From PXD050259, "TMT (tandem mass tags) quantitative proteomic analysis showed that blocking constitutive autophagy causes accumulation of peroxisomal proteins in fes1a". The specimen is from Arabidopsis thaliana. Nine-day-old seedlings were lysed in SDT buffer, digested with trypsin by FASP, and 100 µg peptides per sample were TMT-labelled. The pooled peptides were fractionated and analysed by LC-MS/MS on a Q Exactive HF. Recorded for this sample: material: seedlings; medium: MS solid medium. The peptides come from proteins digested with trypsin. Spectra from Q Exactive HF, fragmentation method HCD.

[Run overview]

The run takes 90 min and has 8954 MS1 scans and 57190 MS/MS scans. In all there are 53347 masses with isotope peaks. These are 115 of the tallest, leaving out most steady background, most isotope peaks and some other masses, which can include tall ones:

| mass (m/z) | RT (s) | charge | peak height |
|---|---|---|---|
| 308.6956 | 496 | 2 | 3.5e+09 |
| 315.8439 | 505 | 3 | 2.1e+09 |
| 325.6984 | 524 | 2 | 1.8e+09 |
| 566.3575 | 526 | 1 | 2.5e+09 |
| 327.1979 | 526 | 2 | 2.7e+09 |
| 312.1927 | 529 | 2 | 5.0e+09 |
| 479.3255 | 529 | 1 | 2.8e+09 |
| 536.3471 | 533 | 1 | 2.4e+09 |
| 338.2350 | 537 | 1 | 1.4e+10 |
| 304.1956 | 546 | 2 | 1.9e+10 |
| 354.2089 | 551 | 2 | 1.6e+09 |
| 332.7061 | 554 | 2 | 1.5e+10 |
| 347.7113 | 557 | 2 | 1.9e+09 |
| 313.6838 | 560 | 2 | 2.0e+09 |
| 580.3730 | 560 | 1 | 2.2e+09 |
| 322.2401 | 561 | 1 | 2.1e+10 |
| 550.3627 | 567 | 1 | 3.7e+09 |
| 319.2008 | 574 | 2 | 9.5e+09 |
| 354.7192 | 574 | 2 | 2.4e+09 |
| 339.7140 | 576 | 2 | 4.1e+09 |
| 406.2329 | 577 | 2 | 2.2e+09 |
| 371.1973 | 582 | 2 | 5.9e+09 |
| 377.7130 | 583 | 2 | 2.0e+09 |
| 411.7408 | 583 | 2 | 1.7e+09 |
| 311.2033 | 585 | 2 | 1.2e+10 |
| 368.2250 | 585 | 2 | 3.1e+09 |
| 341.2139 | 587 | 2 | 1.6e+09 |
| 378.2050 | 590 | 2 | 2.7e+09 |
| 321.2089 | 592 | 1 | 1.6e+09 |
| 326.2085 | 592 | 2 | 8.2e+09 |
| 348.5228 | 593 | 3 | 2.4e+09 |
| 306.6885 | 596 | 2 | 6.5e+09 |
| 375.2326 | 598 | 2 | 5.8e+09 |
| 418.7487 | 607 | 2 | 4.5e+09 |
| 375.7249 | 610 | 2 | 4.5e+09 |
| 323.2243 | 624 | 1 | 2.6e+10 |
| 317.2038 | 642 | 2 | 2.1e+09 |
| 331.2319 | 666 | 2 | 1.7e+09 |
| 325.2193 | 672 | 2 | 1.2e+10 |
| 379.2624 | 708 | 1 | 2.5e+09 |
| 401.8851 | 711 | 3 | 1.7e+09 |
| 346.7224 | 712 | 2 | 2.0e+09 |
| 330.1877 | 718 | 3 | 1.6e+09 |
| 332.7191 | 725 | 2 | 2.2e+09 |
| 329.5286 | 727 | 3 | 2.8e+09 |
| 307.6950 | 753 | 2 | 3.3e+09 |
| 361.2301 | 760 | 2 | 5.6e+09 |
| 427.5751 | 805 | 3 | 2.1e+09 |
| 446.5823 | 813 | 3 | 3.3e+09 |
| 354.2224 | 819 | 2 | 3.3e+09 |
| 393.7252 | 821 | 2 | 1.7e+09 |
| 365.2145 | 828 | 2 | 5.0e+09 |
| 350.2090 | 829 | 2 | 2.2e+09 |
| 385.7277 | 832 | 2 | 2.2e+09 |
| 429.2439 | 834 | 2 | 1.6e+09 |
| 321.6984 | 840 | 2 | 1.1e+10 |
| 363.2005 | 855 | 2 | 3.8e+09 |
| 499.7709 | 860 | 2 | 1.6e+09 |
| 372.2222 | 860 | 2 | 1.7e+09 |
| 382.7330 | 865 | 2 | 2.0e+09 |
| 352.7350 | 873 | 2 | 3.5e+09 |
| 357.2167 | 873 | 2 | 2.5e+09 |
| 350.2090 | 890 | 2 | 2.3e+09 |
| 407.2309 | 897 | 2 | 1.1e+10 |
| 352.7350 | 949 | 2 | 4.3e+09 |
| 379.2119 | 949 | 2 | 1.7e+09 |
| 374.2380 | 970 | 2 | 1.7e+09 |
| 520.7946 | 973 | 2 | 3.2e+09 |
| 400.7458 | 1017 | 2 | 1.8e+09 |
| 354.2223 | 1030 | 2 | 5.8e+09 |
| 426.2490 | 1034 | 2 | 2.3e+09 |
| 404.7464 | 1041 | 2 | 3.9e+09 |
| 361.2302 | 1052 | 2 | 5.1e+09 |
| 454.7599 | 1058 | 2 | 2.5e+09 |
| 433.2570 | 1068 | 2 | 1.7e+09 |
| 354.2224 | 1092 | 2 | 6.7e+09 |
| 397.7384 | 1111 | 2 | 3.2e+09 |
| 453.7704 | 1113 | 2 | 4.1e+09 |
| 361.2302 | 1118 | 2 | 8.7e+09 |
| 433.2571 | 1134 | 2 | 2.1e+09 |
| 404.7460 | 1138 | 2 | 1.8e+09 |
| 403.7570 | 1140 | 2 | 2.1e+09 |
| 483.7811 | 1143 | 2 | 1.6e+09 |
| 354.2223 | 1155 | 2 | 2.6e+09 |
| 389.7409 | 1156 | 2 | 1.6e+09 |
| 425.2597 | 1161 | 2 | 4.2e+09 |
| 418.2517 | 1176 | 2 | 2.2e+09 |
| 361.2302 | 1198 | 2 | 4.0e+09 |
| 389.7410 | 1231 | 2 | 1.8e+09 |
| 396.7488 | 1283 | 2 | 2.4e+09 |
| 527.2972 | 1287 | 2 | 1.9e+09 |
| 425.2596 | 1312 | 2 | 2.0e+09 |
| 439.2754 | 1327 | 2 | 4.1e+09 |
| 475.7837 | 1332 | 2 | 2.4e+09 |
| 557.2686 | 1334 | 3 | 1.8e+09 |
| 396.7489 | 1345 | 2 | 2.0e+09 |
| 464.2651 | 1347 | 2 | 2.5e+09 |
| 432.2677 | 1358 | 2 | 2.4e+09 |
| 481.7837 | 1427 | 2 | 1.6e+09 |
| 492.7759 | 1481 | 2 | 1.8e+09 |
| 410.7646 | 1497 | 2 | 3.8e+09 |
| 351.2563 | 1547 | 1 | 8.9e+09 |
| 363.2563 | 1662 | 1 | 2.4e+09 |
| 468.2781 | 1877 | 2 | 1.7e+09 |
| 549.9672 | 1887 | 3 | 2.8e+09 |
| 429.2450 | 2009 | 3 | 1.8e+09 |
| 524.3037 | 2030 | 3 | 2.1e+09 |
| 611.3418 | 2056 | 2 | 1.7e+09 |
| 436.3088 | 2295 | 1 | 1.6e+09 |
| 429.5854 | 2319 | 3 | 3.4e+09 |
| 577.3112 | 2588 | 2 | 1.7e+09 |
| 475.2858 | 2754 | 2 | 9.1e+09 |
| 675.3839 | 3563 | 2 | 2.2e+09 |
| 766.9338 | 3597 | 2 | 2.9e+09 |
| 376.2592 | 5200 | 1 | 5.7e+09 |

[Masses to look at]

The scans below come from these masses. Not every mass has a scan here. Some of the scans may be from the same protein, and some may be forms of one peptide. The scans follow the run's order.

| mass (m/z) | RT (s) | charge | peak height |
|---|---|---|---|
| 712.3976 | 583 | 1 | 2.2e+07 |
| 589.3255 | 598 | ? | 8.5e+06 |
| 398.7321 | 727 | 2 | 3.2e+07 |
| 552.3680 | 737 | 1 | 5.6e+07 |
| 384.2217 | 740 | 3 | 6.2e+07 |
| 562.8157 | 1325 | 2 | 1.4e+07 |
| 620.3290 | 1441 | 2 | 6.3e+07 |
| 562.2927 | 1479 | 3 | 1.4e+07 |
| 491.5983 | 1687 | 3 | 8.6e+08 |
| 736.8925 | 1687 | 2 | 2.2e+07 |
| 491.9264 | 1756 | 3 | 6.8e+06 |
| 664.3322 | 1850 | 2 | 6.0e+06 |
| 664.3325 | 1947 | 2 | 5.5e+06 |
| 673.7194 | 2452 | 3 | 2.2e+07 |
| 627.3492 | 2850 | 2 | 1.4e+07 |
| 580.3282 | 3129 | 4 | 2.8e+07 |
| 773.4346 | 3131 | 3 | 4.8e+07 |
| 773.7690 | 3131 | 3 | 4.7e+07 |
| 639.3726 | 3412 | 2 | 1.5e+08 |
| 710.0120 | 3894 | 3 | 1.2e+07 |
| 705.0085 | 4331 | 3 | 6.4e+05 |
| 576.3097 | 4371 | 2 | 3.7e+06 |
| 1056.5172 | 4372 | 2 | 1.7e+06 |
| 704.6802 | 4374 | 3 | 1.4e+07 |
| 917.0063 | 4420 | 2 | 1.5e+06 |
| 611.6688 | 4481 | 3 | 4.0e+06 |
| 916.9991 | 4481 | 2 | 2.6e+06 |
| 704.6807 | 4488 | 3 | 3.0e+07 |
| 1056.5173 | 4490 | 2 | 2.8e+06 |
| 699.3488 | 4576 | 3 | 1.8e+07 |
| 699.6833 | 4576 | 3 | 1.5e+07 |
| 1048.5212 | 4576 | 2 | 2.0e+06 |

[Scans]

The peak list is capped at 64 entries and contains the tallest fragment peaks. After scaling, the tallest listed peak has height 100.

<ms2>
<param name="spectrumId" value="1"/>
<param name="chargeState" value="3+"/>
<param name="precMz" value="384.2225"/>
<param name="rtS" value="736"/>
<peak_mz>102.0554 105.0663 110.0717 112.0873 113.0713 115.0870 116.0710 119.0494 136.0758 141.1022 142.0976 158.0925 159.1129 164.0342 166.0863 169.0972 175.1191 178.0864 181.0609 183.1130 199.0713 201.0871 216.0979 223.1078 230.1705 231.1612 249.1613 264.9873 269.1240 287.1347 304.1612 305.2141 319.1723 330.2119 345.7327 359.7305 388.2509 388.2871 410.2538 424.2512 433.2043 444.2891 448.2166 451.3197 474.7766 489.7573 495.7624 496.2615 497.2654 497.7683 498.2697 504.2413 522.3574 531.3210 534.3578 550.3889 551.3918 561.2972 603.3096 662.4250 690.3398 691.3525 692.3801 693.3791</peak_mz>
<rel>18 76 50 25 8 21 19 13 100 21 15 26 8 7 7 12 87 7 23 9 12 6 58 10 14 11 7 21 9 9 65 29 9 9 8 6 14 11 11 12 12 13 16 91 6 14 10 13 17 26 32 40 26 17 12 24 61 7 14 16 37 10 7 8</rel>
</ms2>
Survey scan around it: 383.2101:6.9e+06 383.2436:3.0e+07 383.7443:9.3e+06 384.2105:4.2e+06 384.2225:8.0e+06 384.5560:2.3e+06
Best hit: [+304.2071]-RSVAEER, probability 99%
Identified fragments:
102.0554 imm(E)
112.0873 imm(R-NH3)
158.0925 y1-NH3
175.1191 y1
231.1612 b1++
287.1347 y2-NH3
304.1612 y2
305.2141 whole tag
359.7305 b4++
424.2512 b5++
433.2043 y3
504.2413 y4
531.3210 b2-NH3
603.3096 y5
690.3398 y6

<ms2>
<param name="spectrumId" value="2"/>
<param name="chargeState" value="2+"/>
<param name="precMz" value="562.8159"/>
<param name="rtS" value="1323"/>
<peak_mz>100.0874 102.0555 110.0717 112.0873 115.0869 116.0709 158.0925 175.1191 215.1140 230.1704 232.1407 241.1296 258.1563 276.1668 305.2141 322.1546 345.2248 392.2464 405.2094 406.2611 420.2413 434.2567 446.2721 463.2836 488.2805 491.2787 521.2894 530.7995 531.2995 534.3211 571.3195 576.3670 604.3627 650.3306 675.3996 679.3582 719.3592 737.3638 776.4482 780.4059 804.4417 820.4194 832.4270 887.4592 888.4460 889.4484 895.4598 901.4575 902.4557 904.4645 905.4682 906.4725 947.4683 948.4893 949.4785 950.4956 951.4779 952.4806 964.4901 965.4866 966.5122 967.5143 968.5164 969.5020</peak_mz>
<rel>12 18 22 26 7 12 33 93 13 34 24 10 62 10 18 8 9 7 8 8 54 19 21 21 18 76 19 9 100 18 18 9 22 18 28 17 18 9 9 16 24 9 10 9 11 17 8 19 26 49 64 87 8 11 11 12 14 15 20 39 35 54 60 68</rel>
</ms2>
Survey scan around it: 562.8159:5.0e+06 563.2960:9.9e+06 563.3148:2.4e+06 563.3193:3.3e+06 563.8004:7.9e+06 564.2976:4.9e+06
Best hit: [+304.2071]-TSGETLGR, probability 99%
Identified fragments:
102.0555 imm(E)
112.0873 imm(R-NH3)
158.0925 y1-NH3
175.1191 y1
215.1140 y2-NH3
232.1407 y2
305.2141 whole tag
345.2248 y3
406.2611 b1
446.2721 y4
679.3582 b4
780.4059 b5

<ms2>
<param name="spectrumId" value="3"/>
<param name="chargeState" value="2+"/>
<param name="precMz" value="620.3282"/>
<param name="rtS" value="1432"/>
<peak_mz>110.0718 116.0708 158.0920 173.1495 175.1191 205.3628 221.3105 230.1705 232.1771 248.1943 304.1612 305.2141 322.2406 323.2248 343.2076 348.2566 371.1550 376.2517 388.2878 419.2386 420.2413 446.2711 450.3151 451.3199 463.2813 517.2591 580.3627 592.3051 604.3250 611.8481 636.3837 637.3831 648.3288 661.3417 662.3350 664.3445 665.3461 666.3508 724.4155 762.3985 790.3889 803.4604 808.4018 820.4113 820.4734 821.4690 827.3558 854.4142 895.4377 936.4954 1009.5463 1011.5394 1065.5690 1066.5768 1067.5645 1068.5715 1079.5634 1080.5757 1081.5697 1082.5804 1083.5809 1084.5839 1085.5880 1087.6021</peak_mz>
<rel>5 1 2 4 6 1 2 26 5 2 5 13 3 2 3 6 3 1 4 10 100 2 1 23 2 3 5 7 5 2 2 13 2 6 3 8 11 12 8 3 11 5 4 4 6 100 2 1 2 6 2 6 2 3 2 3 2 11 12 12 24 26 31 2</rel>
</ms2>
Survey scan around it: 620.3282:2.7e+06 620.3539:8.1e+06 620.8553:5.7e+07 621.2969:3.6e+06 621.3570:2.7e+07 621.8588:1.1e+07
Against scan 2, this peptide measures about 115.02 Da heavier. Shared peaks include scan 2's y1 and y4. Moved by the same mass: that scan's b5 to 895.4377 (b6 here).
Best hit: [+304.2071]-DTSGETLGR, probability 98%
Identified fragments:
158.0920 y1-NH3
175.1191 y1
305.2141 whole tag
420.2413 b1
446.2711 y4
665.3461 b4
820.4113 y8
895.4377 b6

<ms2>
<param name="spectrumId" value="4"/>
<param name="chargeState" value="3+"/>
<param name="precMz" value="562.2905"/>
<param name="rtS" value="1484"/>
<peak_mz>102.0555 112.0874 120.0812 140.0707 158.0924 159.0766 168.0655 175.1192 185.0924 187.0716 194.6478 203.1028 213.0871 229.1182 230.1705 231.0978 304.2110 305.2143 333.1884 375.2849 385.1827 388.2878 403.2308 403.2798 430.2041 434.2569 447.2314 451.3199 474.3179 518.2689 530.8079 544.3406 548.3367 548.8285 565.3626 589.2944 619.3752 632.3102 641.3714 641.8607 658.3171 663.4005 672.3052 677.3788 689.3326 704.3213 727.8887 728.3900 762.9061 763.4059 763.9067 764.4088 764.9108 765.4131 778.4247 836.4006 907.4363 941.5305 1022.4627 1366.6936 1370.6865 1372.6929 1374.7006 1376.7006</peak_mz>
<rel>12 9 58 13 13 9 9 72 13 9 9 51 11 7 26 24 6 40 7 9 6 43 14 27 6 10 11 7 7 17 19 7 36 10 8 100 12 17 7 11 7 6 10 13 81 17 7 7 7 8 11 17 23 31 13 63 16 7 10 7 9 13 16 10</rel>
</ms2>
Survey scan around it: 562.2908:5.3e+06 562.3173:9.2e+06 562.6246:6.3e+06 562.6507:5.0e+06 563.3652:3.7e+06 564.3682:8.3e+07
Best hit: TEK[+304.2071]DAFGNANSAR, probability 99%
Identified fragments:
102.0555 imm(E)
112.0874 imm(R-NH3)
120.0812 imm(F)
158.0924 y1-NH3
159.0766 int(SA)
175.1192 y1
187.0716 int(DA)
203.1028 a2
213.0871 b2-H2O
231.0978 b2
305.2143 whole tag
333.1884 y3
430.2041 y4-NH3
447.2314 y4
518.2689 y5
548.3367 int(K[+304.2071]D)
619.3752 int(K[+304.2071]DA)
632.3102 y6
663.4005 b3
672.3052 y7-NH3
677.3788 int(EK[+304.2071]D)
689.3326 y7
727.8887 y11++
728.3900 y11++ M+1
778.4247 b4
836.4006 y8
907.4363 y9
1022.4627 y10

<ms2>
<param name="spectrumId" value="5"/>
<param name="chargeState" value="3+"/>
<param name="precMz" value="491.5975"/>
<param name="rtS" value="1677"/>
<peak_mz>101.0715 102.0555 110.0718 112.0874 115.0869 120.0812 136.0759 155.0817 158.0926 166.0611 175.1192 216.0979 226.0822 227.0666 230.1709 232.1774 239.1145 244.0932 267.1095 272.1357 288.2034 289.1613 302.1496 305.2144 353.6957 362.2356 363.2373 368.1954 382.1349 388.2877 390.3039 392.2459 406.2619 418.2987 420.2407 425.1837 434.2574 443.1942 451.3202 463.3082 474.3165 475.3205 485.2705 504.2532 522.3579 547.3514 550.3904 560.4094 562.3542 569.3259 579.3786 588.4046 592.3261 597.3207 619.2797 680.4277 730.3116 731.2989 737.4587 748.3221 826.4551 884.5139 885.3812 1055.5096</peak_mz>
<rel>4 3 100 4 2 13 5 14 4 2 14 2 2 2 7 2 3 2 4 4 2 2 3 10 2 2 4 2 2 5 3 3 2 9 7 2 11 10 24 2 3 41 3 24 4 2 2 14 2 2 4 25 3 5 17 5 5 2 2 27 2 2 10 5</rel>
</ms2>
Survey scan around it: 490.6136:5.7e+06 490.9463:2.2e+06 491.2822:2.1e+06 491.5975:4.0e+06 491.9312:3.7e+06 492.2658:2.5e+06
Best hit: [+304.2071]-LGIHEDSQNR, probability 99%
Identified fragments:
101.0715 imm(Q)
102.0555 imm(E)
110.0718 imm(H)
112.0874 imm(R-NH3)
158.0926 y1-NH3
175.1192 y1
216.0979 int(SQ)
239.1145 int(HE-CO)
267.1095 int(HE)
272.1357 y2-NH3
289.1613 y2
305.2144 whole tag
363.2373 b4++
382.1349 int(HED)
390.3039 a1
418.2987 b1
443.1942 y7++
475.3205 b2
485.2705 b6++
504.2532 y4
560.4094 a3
588.4046 b3
619.2797 y5
730.3116 y6-H2O
731.2989 y6-NH3
748.3221 y6
885.3812 y7

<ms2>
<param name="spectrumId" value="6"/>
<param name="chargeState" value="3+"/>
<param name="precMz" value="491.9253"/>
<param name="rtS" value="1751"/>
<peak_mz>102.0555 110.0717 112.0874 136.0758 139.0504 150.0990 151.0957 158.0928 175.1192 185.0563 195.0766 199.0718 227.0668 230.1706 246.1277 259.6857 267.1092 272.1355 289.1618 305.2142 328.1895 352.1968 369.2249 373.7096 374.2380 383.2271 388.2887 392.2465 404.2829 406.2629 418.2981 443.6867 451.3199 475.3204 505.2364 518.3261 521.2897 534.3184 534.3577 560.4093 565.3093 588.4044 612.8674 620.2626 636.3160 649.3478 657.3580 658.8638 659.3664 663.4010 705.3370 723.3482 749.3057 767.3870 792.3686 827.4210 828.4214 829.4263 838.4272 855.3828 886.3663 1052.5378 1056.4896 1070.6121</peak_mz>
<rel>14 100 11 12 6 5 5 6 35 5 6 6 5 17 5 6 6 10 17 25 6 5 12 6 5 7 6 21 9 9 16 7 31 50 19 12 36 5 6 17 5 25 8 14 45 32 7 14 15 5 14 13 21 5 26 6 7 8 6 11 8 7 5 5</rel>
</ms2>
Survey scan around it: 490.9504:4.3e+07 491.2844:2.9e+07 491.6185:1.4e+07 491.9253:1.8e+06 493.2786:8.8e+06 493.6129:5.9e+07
Relative to scan 5, the neutral mass is about 0.98 Da heavier. Recurring here: that scan's b1, b2, b3, y1 and y2. Moved by the same mass, divided by the ion's charge: that scan's y4 to 505.2364, y5 to 620.2626, y6 to 749.3057, y7 to 886.3663, y7++ to 443.6867.
Best hit: [+304.2071]-LGIHEDSQ[+0.9840]NR, probability 95%
Identified fragments:
102.0555 imm(E)
110.0717 imm(H)
112.0874 imm(R-NH3)
158.0928 y1-NH3
175.1192 y1
272.1355 y2-NH3
289.1618 y2
305.2142 whole tag
418.2981 b1
443.6867 y7++
475.3204 b2
505.2364 y4
560.4093 a3
588.4044 b3
620.2626 y5
749.3057 y6
886.3663 y7

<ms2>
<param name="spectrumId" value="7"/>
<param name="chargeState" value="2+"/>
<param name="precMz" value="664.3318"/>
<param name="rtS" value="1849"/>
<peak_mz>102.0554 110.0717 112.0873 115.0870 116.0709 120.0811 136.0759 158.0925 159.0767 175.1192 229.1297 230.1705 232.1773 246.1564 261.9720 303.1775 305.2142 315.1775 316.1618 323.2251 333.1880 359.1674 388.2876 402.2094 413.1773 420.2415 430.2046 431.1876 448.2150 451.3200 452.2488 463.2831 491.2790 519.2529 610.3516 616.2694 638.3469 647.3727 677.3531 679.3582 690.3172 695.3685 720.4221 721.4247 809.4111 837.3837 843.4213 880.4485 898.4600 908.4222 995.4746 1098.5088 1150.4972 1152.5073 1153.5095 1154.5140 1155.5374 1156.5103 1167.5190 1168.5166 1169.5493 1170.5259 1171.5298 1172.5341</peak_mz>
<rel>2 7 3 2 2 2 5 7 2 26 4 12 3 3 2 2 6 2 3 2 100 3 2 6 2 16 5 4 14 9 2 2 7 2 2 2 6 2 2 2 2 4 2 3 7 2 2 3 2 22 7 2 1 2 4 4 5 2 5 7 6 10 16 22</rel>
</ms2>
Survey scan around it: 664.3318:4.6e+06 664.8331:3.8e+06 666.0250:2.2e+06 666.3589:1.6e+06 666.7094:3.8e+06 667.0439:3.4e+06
Best hit: [+304.2071]-DAFGNAN[+0.9840]SAR, probability 99%
Identified fragments:
112.0873 imm(R-NH3)
120.0811 imm(F)
158.0925 y1-NH3
159.0767 int(SA)
175.1192 y1
229.1297 y2-NH3
246.1564 y2
305.2142 whole tag
315.1775 y3-H2O
316.1618 y3-NH3
333.1880 y3
420.2415 b1
430.2046 y4-H2O
431.1876 y4-NH3
448.2150 y4
463.2831 a2
491.2790 b2
519.2529 y5
610.3516 a3
616.2694 y6-NH3
638.3469 b3
677.3531 b4-H2O
690.3172 y7
695.3685 b4
809.4111 b5
837.3837 y8
880.4485 b6
908.4222 y9
995.4746 b7

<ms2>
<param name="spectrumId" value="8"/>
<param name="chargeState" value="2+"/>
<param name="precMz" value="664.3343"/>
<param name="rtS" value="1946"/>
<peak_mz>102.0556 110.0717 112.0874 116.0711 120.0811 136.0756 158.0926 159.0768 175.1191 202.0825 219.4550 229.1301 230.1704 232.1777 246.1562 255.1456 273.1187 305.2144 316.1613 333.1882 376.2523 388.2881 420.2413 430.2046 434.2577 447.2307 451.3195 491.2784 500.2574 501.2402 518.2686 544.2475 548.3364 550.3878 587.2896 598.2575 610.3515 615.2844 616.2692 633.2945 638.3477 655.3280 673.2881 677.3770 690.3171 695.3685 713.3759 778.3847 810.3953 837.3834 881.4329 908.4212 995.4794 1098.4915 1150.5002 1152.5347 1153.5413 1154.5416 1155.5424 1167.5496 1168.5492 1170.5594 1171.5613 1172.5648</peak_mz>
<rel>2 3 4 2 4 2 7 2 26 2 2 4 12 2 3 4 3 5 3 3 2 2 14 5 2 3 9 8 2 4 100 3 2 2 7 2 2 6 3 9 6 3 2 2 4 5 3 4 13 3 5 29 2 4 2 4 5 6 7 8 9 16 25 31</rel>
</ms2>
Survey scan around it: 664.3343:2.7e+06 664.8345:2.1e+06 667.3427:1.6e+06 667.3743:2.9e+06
Same precursor as scan 7, but 2 min later. A modification may sit on another residue here, which would move the fragments between the two sites. Shared peaks include scan 7's b4, b7, y1, y2, y3, y7, y8 and y9.
Best hit: [+304.2071]-DAFGN[+0.9840]ANSAR, probability 99%
Identified fragments:
112.0874 imm(R-NH3)
120.0811 imm(F)
158.0926 y1-NH3
159.0768 int(SA)
175.1191 y1
202.0825 int(NS)
229.1301 y2-NH3
246.1562 y2
273.1187 int(ANS)
305.2144 whole tag
316.1613 y3-NH3
333.1882 y3
420.2413 b1
430.2046 y4-NH3
447.2307 y4
491.2784 b2
500.2574 y5-H2O
501.2402 y5-NH3
518.2686 y5
610.3515 a3
615.2844 y6-H2O
616.2692 y6-NH3
633.2945 y6
638.3477 b3
655.3280 precursor-H2O++
673.2881 y7-NH3
690.3171 y7
695.3685 b4
810.3953 b5
837.3834 y8
881.4329 b6
908.4212 y9
995.4794 b7
1153.5413 b9
1154.5416 b9 M+1
1155.5424 b9 M+2

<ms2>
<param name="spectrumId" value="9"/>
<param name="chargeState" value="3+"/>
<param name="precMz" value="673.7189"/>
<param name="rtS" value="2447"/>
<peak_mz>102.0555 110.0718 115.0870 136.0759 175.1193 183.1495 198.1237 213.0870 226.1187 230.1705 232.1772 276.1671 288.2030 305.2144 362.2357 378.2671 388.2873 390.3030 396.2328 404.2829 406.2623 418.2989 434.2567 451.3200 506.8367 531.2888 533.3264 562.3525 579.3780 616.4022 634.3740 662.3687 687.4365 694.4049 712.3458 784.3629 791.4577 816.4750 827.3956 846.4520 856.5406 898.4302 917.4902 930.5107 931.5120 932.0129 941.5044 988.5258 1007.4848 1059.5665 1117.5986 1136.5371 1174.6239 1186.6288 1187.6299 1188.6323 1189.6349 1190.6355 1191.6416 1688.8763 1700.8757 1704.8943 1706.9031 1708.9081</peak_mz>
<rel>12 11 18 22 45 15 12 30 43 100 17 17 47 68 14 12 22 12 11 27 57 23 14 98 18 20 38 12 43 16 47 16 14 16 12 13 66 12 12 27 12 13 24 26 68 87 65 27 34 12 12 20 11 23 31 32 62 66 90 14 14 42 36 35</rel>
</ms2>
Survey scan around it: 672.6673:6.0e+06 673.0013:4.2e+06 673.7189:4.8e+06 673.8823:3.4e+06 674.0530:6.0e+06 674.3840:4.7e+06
Best hit: [+304.2071]-LDETEDEK[+304.2071]K[+304.2071], probability 99%
Identified fragments:
102.0555 imm(E)
305.2144 whole tag
390.3030 a1
418.2989 b1
451.3200 y1
506.8367 y3++
533.3264 b2
634.3740 a3
662.3687 b3
1007.4848 b6
1136.5371 b7

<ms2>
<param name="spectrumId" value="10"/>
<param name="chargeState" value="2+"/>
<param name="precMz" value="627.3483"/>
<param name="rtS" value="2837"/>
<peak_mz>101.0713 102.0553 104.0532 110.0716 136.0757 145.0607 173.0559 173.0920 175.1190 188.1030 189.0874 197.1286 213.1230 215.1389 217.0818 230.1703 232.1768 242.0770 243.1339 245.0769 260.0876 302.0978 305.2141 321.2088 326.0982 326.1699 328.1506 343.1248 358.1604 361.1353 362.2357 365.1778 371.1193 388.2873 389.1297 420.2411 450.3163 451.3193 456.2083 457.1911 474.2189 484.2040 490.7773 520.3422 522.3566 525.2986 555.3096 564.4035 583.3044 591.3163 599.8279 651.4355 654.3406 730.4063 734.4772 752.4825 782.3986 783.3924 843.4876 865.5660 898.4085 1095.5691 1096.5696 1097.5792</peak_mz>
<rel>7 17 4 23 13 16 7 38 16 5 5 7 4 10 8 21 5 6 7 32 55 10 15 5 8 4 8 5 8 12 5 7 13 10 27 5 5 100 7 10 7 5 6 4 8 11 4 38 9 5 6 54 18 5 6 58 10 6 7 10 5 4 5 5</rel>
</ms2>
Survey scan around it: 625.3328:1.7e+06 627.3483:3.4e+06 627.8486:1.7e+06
Best hit: SGDELTSLK[+304.2071], probability 99%
Identified fragments:
102.0553 imm(E)
145.0607 b2
173.0559 int(GD)
189.0874 int(TS)
197.1286 int(LT-H2O)
215.1389 int(LT)
217.0818 int(DE-CO)
242.0770 b3-H2O
243.1339 int(EL)
245.0769 int(DE)
260.0876 b3
302.0978 int(GDE)
305.2141 whole tag
358.1604 int(DEL)
361.1353 a4
371.1193 b4-H2O
389.1297 b4
451.3193 y1
484.2040 b5-H2O
564.4035 y2
651.4355 y3
734.4772 y4-H2O
752.4825 y4
865.5660 y5

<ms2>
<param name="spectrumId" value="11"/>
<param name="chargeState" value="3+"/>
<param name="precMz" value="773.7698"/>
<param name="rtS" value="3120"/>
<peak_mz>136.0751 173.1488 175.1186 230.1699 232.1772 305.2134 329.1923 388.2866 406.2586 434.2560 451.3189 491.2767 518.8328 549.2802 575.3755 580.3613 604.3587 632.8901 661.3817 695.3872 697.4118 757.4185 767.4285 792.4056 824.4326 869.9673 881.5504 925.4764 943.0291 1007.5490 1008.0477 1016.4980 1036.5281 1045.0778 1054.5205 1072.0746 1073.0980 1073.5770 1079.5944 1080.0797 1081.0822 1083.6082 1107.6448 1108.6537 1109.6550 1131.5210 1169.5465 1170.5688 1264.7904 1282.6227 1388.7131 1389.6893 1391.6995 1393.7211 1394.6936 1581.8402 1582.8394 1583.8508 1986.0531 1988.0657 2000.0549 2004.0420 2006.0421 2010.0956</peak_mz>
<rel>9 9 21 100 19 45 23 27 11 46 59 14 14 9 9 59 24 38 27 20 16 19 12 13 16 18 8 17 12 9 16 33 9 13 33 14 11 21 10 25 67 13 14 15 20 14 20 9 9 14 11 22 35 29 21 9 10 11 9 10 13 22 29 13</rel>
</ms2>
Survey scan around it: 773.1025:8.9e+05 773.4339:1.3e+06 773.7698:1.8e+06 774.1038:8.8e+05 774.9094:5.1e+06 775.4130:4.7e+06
Best hit: [+304.2071]-EGLK[+304.2071]LDETEDEK[+304.2071] as its M+1 isotope, probability 99%
Identified fragments:
305.2134 whole tag
406.2586 a1
434.2560 b1
451.3189 y1
491.2767 b2
518.8328 b4++
575.3755 b5++
580.3613 y2
604.3587 b3
632.8901 b6++
695.3872 y3
697.4118 b7++
767.4285 precursor-H2O+++
824.4326 y4
869.9673 b10++
925.4764 y5
943.0291 y11++
1054.5205 y6
1169.5465 y7
1282.6227 y8

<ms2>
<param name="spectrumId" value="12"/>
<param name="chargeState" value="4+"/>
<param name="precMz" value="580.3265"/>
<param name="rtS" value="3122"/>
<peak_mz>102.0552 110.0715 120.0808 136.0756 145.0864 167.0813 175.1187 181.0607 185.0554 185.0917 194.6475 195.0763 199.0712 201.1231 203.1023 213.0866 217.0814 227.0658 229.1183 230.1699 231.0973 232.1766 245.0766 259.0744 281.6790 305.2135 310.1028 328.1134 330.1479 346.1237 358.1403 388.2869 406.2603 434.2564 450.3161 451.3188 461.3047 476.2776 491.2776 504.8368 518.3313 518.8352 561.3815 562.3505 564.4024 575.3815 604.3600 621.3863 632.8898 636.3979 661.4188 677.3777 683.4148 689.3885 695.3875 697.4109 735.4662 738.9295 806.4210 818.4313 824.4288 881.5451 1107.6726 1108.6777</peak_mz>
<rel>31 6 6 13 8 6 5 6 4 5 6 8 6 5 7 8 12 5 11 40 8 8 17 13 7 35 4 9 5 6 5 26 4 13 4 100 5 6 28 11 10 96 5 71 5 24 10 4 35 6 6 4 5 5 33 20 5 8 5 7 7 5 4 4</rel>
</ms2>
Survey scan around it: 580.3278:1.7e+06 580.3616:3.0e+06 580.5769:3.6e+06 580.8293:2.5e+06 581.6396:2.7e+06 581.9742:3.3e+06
Best hit: [+304.2071]-EGLK[+304.2071]LDETEDEK[+304.2071], probability 99%
Identified fragments:
102.0552 imm(E)
201.1231 int(LD-CO)
203.1023 int(ET-CO)
213.0866 int(ET-H2O)
217.0814 int(DE-CO)
227.0658 int(DE-H2O)
229.1183 int(LD)
231.0973 int(ET)
245.0766 int(DE)
281.6790 y2-H2O++
305.2135 whole tag
328.1134 int(DET-H2O)
346.1237 int(DET)
406.2603 a1
434.2564 b1
451.3188 y1
491.2776 b2
518.8352 b4++
562.3505 y2-H2O
575.3815 b5++
604.3600 b3
632.8898 b6++
661.4188 int(K[+304.2071]LD)
677.3777 y3-H2O
695.3875 y3
697.4109 b7++
738.9295 b8-H2O++
806.4210 y4-H2O
824.4288 y4

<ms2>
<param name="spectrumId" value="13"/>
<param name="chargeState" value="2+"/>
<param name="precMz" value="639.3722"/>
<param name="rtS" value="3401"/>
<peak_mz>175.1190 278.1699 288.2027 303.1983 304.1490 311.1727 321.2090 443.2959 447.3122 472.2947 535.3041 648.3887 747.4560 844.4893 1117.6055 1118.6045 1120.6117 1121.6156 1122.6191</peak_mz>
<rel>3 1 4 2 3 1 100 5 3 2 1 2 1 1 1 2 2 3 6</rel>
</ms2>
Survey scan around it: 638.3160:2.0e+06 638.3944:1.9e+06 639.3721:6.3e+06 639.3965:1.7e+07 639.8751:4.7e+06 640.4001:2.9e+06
Best hit: [+304.2071]-ETIVNELR, probability 90%
Identified fragments:
175.1190 y1
288.2027 y2
535.3041 b2
648.3887 b3
747.4560 b4
844.4893 y7

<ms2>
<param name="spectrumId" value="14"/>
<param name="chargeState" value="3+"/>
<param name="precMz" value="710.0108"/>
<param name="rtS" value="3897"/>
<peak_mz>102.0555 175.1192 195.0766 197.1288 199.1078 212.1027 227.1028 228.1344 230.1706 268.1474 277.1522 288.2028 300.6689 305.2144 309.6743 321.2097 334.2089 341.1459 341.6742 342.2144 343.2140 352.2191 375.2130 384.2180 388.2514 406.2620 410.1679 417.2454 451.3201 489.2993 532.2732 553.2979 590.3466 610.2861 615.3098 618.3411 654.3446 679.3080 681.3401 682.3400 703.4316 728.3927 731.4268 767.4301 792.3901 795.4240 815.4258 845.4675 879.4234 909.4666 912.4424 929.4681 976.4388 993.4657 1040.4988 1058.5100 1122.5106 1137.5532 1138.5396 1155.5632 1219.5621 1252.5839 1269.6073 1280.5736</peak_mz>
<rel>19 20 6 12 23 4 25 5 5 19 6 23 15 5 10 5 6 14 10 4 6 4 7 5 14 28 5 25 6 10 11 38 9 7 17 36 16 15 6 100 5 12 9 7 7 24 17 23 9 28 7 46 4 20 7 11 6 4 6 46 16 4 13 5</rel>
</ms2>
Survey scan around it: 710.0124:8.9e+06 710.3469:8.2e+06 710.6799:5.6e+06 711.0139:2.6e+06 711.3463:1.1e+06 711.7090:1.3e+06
Best hit: [+304.2071]-TM[+15.9949]EINPENSIM[+15.9949]DELR, probability 99%
Identified fragments:
102.0555 imm(E)
175.1192 y1
199.1078 int(PE-CO)
212.1027 int(NP)
227.1028 int(PE)
228.1344 int(IN)
288.2028 y2
305.2144 whole tag
341.1459 int(NPE)
406.2620 b1
417.2454 y3
489.2993 b2-CH4SO
532.2732 y4
553.2979 b2
610.2861 y10++
615.3098 y5-CH4SO
618.3411 b3-CH4SO
654.3446 a3
679.3080 y5
682.3400 b3
728.3927 y6-CH4SO
731.4268 b4-CH4SO
767.4301 a4
792.3901 y6
795.4240 b4
815.4258 y7-CH4SO
845.4675 b5-CH4SO
879.4234 y7
909.4666 b5
929.4681 y8-CH4SO
976.4388 y8-NH3
993.4657 y8
1058.5100 y9-CH4SO
1122.5106 y9
1155.5632 y10-CH4SO
1219.5621 y10
1269.6073 y11-CH4SO

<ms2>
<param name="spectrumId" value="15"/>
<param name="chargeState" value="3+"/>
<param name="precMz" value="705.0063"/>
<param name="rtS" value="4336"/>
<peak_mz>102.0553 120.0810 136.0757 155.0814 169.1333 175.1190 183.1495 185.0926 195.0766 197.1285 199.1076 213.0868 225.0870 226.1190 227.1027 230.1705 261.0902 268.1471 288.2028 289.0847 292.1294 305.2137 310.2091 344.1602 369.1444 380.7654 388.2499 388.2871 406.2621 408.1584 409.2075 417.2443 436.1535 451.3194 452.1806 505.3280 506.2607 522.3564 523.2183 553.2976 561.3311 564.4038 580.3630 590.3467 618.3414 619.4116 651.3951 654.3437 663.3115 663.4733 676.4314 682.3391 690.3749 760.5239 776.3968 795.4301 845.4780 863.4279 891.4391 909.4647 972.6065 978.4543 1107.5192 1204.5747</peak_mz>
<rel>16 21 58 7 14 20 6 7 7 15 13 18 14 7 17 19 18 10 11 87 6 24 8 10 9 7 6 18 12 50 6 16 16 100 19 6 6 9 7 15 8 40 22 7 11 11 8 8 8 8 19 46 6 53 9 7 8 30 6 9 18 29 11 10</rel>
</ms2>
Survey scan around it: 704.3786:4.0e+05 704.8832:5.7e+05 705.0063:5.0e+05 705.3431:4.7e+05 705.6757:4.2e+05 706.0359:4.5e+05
Against scan 14, the neutral mass is about 15.01 Da lighter. Shared peaks include that scan's b1, b2, b3, b4, b5, y1, y2 and y3. Shifted by that mass: scan 14's y8 to 978.4543.
Best hit: [+304.2071]-TM[+15.9949]EINPEN[+0.9840]SIMDELR, probability 99%
Identified fragments:
102.0553 imm(E)
175.1190 y1
288.2028 y2
305.2137 whole tag
406.2621 b1
417.2443 y3
553.2976 b2
618.3414 b3-CH4SO
654.3437 a3
663.3115 y5
682.3391 b3
776.3968 y6
795.4301 b4
863.4279 y7
909.4647 b5
978.4543 y8

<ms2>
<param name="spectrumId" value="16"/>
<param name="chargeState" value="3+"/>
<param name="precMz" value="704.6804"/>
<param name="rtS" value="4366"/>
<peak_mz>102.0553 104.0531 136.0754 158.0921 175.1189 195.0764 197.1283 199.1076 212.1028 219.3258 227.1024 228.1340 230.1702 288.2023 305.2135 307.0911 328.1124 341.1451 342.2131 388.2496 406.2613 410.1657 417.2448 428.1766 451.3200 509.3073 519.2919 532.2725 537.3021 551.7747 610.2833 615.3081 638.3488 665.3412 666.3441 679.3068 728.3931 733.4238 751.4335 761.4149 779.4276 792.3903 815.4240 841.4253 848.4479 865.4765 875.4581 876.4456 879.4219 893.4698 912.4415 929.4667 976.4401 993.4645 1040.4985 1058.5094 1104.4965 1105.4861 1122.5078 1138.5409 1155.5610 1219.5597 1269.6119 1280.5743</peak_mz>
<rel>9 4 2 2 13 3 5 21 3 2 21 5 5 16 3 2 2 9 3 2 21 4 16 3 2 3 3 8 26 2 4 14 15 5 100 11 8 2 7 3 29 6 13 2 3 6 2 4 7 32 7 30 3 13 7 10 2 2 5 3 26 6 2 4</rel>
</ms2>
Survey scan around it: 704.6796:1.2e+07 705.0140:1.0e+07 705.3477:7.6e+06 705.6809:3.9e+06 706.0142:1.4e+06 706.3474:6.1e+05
Against scan 14, the neutral mass is about 15.99 Da lighter. The peaks in common include scan 14's y4, y5, y6, y7, y8, y9, y10 and y10++. Moved by the same mass: that scan's b2 to 537.3021, b3 to 666.3441, b4 to 779.4276, b5 to 893.4698.
Best hit: [+304.2071]-TMEINPENSIM[+15.9949]DELR, probability 99%
Identified fragments:
102.0553 imm(E)
104.0531 imm(M)
158.0921 y1-NH3
175.1189 y1
199.1076 int(PE-CO)
212.1028 int(NP)
227.1024 int(PE)
228.1340 int(IN)
288.2023 y2
305.2135 whole tag
341.1451 int(NPE)
406.2613 b1
417.2448 y3
428.1766 int(PENS)
509.3073 a2
519.2919 b2-H2O
532.2725 y4
537.3021 b2
610.2833 y10++
615.3081 y5-CH4SO
638.3488 a3
666.3441 b3
679.3068 y5
728.3931 y6-CH4SO
751.4335 a4
761.4149 b4-H2O
779.4276 b4
792.3903 y6
815.4240 y7-CH4SO
865.4765 a5
875.4581 b5-H2O
876.4456 b5-NH3
879.4219 y7
893.4698 b5
929.4667 y8-CH4SO
976.4401 y8-NH3
993.4645 y8
1058.5094 y9-CH4SO
1104.4965 y9-H2O
1105.4861 y9-NH3
1122.5078 y9
1155.5610 y10-CH4SO
1219.5597 y10
1269.6119 y11-CH4SO

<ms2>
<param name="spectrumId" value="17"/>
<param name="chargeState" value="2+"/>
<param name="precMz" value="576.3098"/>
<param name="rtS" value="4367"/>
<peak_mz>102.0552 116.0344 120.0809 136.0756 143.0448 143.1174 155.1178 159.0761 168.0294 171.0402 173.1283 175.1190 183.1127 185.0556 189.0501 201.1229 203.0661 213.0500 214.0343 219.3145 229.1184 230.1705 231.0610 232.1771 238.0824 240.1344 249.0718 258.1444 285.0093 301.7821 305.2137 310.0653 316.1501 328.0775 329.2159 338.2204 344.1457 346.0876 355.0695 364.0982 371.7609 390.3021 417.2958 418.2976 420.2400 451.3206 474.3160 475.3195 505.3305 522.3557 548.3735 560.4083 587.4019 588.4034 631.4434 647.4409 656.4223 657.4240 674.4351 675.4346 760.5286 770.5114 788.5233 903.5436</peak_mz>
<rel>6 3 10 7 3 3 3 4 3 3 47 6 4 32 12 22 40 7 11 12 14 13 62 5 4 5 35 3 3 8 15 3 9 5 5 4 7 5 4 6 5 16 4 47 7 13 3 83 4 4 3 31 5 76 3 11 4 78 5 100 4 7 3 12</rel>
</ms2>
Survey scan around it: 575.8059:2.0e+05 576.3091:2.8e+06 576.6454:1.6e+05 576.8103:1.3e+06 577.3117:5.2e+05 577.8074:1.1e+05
Best hit: [+304.2071]-LGLSIDDD, probability 99%
Identified fragments:
116.0344 y1-H2O
173.1283 int(LS-CO)
183.1127 int(LS-H2O)
201.1229 int(LS)
229.1184 int(ID)
231.0610 y2-H2O
240.1344 int(GLS-H2O)
249.0718 y2
258.1444 int(GLS)
305.2137 whole tag
316.1501 int(SID)
344.1457 int(IDD)
346.0876 y3-H2O
364.0982 y3
390.3021 a1
418.2976 b1
475.3195 b2
560.4083 a3
588.4034 b3
647.4409 a4
657.4240 b4-H2O
675.4346 b4
760.5286 a5
770.5114 b5-H2O
788.5233 b5
903.5436 b6

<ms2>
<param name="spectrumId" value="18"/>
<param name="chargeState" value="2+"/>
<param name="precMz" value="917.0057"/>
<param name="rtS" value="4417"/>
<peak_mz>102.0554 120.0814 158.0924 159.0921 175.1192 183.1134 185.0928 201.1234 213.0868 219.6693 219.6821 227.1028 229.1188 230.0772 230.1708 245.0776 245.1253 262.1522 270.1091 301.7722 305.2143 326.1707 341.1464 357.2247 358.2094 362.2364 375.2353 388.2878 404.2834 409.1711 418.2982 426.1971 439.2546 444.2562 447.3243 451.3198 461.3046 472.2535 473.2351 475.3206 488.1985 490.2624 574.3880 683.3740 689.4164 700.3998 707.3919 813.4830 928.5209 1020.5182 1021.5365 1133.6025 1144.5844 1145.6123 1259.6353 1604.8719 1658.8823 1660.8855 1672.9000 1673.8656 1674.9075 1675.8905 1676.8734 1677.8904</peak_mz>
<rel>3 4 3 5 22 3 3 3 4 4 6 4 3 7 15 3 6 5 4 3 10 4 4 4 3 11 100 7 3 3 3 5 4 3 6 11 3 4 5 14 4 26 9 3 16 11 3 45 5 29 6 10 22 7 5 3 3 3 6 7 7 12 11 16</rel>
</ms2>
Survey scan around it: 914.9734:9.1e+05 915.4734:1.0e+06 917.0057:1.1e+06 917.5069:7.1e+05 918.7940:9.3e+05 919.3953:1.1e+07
Best hit: [+304.2071]-GIVDSEDLPLN[+0.9840]ISR, probability 99%
Identified fragments:
102.0554 imm(E)
158.0924 y1-NH3
175.1192 y1
183.1134 int(IS-H2O)
201.1234 int(IS)
229.1188 int(DL)
245.0776 int(ED)
245.1253 y2-NH3
262.1522 y2
305.2143 whole tag
326.1707 int(DLP)
357.2247 y3-H2O
358.2094 y3-NH3
362.2364 b1
375.2353 y3
439.2546 int(DLPL)
447.3243 a2
472.2535 y4-H2O
473.2351 y4-NH3
475.3206 b2
490.2624 y4
574.3880 b3
683.3740 y6-NH3
689.4164 b4
700.3998 y6
813.4830 y7
1020.5182 b7
1133.6025 b8
1144.5844 y10
1658.8823 b13

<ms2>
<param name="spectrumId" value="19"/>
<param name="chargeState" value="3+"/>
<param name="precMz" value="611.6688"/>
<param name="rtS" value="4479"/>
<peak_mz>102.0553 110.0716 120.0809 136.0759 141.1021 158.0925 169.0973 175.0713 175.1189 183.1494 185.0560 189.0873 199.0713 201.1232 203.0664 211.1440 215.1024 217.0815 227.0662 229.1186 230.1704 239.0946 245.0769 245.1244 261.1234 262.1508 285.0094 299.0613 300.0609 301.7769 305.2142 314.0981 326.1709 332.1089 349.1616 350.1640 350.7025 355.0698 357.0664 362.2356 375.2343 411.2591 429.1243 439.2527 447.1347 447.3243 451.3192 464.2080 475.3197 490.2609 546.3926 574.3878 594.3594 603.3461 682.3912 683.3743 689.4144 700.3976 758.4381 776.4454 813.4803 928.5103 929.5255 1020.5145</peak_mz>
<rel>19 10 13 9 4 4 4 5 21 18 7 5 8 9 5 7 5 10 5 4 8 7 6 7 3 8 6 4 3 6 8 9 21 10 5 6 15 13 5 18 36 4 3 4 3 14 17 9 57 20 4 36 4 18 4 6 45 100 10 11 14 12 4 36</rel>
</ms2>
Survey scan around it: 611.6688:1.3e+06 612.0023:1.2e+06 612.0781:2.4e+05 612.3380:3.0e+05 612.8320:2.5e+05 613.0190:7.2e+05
Same neutral mass as scan 18, at another charge. Shared peaks include that scan's b4, b7, y1, y2, y3, y4, y6 and y7.
Best hit: [+304.2071]-GIVDSEDLPLN[+0.9840]ISR, probability 99%
Identified fragments:
102.0553 imm(E)
158.0925 y1-NH3
175.0713 int(DS-CO)
175.1189 y1
183.1494 int(LP-CO)
185.0560 int(DS-H2O)
189.0873 int(SE-CO)
199.0713 int(SE-H2O)
201.1232 int(IS)
203.0664 int(DS)
211.1440 int(LP)
215.1024 int(VD)
217.0815 int(SE)
227.0662 int(ED-H2O)
229.1186 int(DL)
245.0769 int(ED)
245.1244 y2-NH3
262.1508 y2
305.2142 whole tag
314.0981 int(DSE-H2O)
326.1709 int(DLP)
332.1089 int(DSE)
350.7025 y6++
362.2356 b1
375.2343 y3
439.2527 int(DLPL)
447.1347 int(DSED)
447.3243 a2
475.3197 b2
490.2609 y4
546.3926 a3
574.3878 b3
603.3461 y5
682.3912 y6-H2O
683.3743 y6-NH3
689.4144 b4
700.3976 y6
758.4381 b5-H2O
776.4454 b5
813.4803 y7
928.5103 y8
1020.5145 b7

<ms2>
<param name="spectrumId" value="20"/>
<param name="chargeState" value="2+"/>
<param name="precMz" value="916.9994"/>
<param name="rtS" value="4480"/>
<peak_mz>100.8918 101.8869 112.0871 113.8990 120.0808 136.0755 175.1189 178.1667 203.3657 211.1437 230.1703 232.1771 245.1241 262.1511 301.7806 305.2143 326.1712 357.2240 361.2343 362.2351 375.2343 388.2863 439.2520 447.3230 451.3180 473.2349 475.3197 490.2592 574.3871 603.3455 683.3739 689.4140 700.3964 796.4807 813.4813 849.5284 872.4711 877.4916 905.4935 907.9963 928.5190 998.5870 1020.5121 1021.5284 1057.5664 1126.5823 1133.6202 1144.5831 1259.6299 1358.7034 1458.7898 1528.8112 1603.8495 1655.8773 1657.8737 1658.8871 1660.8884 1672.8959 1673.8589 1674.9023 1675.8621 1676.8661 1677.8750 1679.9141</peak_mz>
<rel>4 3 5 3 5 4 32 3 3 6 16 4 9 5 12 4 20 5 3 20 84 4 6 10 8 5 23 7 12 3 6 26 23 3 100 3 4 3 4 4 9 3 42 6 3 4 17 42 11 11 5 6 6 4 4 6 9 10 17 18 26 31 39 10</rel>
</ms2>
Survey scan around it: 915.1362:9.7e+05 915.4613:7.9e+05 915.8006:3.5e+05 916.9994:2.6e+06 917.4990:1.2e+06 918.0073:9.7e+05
Same neutral mass as scan 19, at another charge and at about the same time. Recurring here: scan 19's y1, y2, y3, y4, y5, y6, y7 and y8.
Best hit: [+304.2071]-GIVDSEDLPLN[+0.9840]ISR, probability 99%
Identified fragments:
112.0871 imm(R-NH3)
175.1189 y1
211.1437 int(LP)
245.1241 y2-NH3
262.1511 y2
305.2143 whole tag
326.1712 int(DLP)
357.2240 y3-H2O
362.2351 b1
375.2343 y3
439.2520 int(DLPL)
447.3230 a2
473.2349 y4-NH3
475.3197 b2
490.2592 y4
574.3871 b3
603.3455 y5
683.3739 y6-NH3
689.4140 b4
700.3964 y6
813.4813 y7
877.4916 a6
905.4935 b6
907.9963 precursor-H2O++
928.5190 y8
1020.5121 b7
1057.5664 y9
1126.5823 y10-H2O
1133.6202 b8
1144.5831 y10
1259.6299 y11
1358.7034 y12
1458.7898 b11
1658.8871 b13

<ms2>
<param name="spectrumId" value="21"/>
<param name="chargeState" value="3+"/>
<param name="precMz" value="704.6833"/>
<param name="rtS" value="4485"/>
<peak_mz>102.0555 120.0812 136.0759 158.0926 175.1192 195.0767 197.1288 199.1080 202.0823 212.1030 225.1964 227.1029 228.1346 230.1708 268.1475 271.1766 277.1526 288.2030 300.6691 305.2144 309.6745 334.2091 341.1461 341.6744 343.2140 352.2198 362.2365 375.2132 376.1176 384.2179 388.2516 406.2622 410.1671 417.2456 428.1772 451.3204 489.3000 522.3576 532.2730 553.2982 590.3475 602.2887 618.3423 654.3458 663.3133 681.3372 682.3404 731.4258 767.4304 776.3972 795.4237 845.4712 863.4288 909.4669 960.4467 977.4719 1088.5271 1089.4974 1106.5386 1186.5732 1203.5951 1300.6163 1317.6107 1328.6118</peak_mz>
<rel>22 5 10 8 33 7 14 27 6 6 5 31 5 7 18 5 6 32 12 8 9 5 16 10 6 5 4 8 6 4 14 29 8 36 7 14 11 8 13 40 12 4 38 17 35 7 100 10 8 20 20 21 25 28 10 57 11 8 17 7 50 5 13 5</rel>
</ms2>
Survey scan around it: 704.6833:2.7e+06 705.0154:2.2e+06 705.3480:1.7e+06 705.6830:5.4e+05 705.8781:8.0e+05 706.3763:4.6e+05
The same precursor as scan 16, but 2 min later. A modification may sit on another residue here, which would move the fragments between the two sites. Shared peaks include scan 16's b1, y1, y2, y3 and y4.
Best hit: [+304.2071]-TM[+15.9949]EINPENSIMDELR, probability 99%
Identified fragments:
102.0555 imm(E)
158.0926 y1-NH3
175.1192 y1
199.1080 int(PE-CO)
202.0823 int(NS)
212.1030 int(NP)
227.1029 int(PE)
228.1346 int(IN)
271.1766 y2-NH3
288.2030 y2
305.2144 whole tag
341.1461 int(NPE)
376.1176 int(MDE)
406.2622 b1
417.2456 y3
428.1772 int(PENS)
489.3000 b2-CH4SO
532.2730 y4
553.2982 b2
602.2887 y10++
618.3423 b3-CH4SO
654.3458 a3
663.3133 y5
682.3404 b3
731.4258 b4-CH4SO
767.4304 a4
776.3972 y6
795.4237 b4
845.4712 b5-CH4SO
863.4288 y7
909.4669 b5
960.4467 y8-NH3
977.4719 y8
1089.4974 y9-NH3
1317.6107 y11

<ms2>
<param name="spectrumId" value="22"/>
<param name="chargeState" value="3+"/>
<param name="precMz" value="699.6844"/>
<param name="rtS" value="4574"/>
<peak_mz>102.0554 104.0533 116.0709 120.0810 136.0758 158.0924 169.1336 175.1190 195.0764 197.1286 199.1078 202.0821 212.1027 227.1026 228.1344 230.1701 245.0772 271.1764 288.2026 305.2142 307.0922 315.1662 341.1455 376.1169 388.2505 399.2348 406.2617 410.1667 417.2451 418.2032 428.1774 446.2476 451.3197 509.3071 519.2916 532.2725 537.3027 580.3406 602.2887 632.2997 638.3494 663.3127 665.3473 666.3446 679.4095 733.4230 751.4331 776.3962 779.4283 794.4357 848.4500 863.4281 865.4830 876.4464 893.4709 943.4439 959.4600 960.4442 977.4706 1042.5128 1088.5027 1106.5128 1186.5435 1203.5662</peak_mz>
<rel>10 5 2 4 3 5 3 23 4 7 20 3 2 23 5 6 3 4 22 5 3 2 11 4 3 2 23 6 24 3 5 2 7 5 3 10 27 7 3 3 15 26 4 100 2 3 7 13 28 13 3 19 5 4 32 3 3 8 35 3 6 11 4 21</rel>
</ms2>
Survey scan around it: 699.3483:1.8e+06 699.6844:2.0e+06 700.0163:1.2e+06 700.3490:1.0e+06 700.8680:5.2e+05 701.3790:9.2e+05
Best hit: [+304.2071]-TMEINPENSIMDELR as its M+1 isotope, probability 99%
Identified fragments:
102.0554 imm(E)
104.0533 imm(M)
158.0924 y1-NH3
175.1190 y1
199.1078 int(PE-CO)
202.0821 int(NS)
212.1027 int(NP)
227.1026 int(PE)
228.1344 int(IN)
245.0772 int(DE)
271.1764 y2-NH3
288.2026 y2
305.2142 whole tag
315.1662 int(NSI)
341.1455 int(NPE)
376.1169 int(MDE)
399.2348 y3-H2O
406.2617 b1
417.2451 y3
428.1774 int(PENS)
509.3071 a2
519.2916 b2-H2O
532.2725 y4
537.3027 b2
602.2887 y10++
638.3494 a3
663.3127 y5
666.3446 b3
751.4331 a4
776.3962 y6
779.4283 b4
863.4281 y7
876.4464 b5-NH3
893.4709 b5
959.4600 y8-H2O
960.4442 y8-NH3
977.4706 y8
1088.5027 y9-H2O
1106.5128 y9
1186.5435 y10-NH3
1203.5662 y10

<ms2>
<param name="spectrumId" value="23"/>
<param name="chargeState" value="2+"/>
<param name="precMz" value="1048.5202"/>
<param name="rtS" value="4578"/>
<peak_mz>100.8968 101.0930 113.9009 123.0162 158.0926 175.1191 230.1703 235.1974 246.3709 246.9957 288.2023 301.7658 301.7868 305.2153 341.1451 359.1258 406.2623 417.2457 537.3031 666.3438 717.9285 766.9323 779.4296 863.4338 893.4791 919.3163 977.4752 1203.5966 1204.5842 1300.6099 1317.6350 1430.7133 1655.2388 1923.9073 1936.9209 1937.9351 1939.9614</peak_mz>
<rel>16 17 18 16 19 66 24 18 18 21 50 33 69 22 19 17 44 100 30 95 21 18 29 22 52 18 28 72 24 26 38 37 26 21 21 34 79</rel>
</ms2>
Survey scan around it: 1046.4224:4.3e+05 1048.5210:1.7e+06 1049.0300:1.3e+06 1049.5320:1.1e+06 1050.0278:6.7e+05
Against scan 16, the neutral mass is about 15.99 Da lighter. Shared peaks include that scan's b1, b2, b3, b4, b5, y1, y2 and y3. Shifted by that mass: scan 16's y7 to 863.4338, y8 to 977.4752.
Best hit: [+304.2071]-TMEINPENSIMDELR, probability 99%
Identified fragments:
158.0926 y1-NH3
175.1191 y1
288.2023 y2
305.2153 whole tag
341.1451 int(NPE)
406.2623 b1
417.2457 y3
537.3031 b2
666.3438 b3
779.4296 b4
863.4338 y7
893.4791 b5
977.4752 y8
1430.7133 y12

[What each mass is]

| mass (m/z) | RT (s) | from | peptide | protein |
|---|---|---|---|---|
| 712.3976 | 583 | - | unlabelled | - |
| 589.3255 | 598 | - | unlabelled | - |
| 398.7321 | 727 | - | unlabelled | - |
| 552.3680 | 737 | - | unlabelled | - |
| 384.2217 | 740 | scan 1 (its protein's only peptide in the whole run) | [+304.2071]-RSVAEER | RPL15A (or a close relative) (rests on one peptide) |
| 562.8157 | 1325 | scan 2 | [+304.2071]-TSGETLGR | HSP90-2 |
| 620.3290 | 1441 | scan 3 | [+304.2071]-DTSGETLGR | HSP90-2 |
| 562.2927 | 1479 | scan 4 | TEK[+304.2071]DAFGNANSAR | PER34 (or a close relative) |
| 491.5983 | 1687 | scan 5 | [+304.2071]-LGIHEDSQNR | HSP90-2 (or a close relative) |
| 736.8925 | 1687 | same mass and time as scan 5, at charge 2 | [+304.2071]-LGIHEDSQNR | HSP90-2 (or a close relative) |
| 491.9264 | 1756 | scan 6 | [+304.2071]-LGIHEDSQ[+0.9840]NR | HSP90-2 (or a close relative) |
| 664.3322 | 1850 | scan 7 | [+304.2071]-DAFGNAN[+0.9840]SAR | PER34 (or a close relative) |
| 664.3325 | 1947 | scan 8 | [+304.2071]-DAFGN[+0.9840]ANSAR | PER34 (or a close relative) |
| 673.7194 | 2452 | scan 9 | [+304.2071]-LDETEDEK[+304.2071]K[+304.2071] | HSP90-2 (or a close relative) |
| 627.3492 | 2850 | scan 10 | SGDELTSLK[+304.2071] | HSP90-2 (or a close relative) |
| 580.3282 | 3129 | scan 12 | [+304.2071]-EGLK[+304.2071]LDETEDEK[+304.2071] | HSP90-2 (or a close relative) |
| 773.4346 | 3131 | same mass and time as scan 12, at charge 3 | [+304.2071]-EGLK[+304.2071]LDETEDEK[+304.2071] | HSP90-2 (or a close relative) |
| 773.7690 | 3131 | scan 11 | [+304.2071]-EGLK[+304.2071]LDETEDEK[+304.2071] as its M+1 isotope | HSP90-2 (or a close relative) |
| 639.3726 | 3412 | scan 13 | [+304.2071]-ETIVNELR | PER34 |
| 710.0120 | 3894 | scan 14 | [+304.2071]-TM[+15.9949]EINPENSIM[+15.9949]DELR | HSP90-2 (or a close relative) |
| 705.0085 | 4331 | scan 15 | [+304.2071]-TM[+15.9949]EINPEN[+0.9840]SIMDELR | HSP90-2 (or a close relative) |
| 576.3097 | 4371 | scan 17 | [+304.2071]-LGLSIDDD | HSP90-2 (or a close relative) |
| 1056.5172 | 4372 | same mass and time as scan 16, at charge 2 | [+304.2071]-TMEINPENSIM[+15.9949]DELR | HSP90-2 (or a close relative) |
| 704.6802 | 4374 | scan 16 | [+304.2071]-TMEINPENSIM[+15.9949]DELR | HSP90-2 (or a close relative) |
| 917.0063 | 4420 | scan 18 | [+304.2071]-GIVDSEDLPLN[+0.9840]ISR | HSP90-2 (or a close relative) |
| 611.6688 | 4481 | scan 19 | [+304.2071]-GIVDSEDLPLN[+0.9840]ISR | HSP90-2 (or a close relative) |
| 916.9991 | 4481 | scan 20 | [+304.2071]-GIVDSEDLPLN[+0.9840]ISR | HSP90-2 (or a close relative) |
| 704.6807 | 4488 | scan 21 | [+304.2071]-TM[+15.9949]EINPENSIMDELR | HSP90-2 (or a close relative) |
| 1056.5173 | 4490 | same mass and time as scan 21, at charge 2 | [+304.2071]-TM[+15.9949]EINPENSIMDELR | HSP90-2 (or a close relative) |
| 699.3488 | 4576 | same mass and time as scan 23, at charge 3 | [+304.2071]-TMEINPENSIMDELR | HSP90-2 (or a close relative) |
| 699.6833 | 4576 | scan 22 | [+304.2071]-TMEINPENSIMDELR as its M+1 isotope | HSP90-2 (or a close relative) |
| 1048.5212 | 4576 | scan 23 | [+304.2071]-TMEINPENSIMDELR | HSP90-2 (or a close relative) |

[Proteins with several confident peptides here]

- Scans 2, 3, 5, 6, 9, 10, 11, 12, 14, 15, 16, 17, 18, 19, 20, 21, 22 and 23: 9 peptides of Heat shock protein 90-2 (HSP90-2, P55737). These scans cover residues 162-170, 358-371, 418-427, 441-449, 518-530, 604-618 and 665-672 of its 699 residues. 7 of the peptides could also come from a close relative.
- Scans 4, 7, 8 and 13: 3 peptides of Peroxidase 34 (PER34, Q9SMU8). These scans cover residues 50-57 and 93-105 of its 353 residues. 2 of the peptides could also come from a close relative.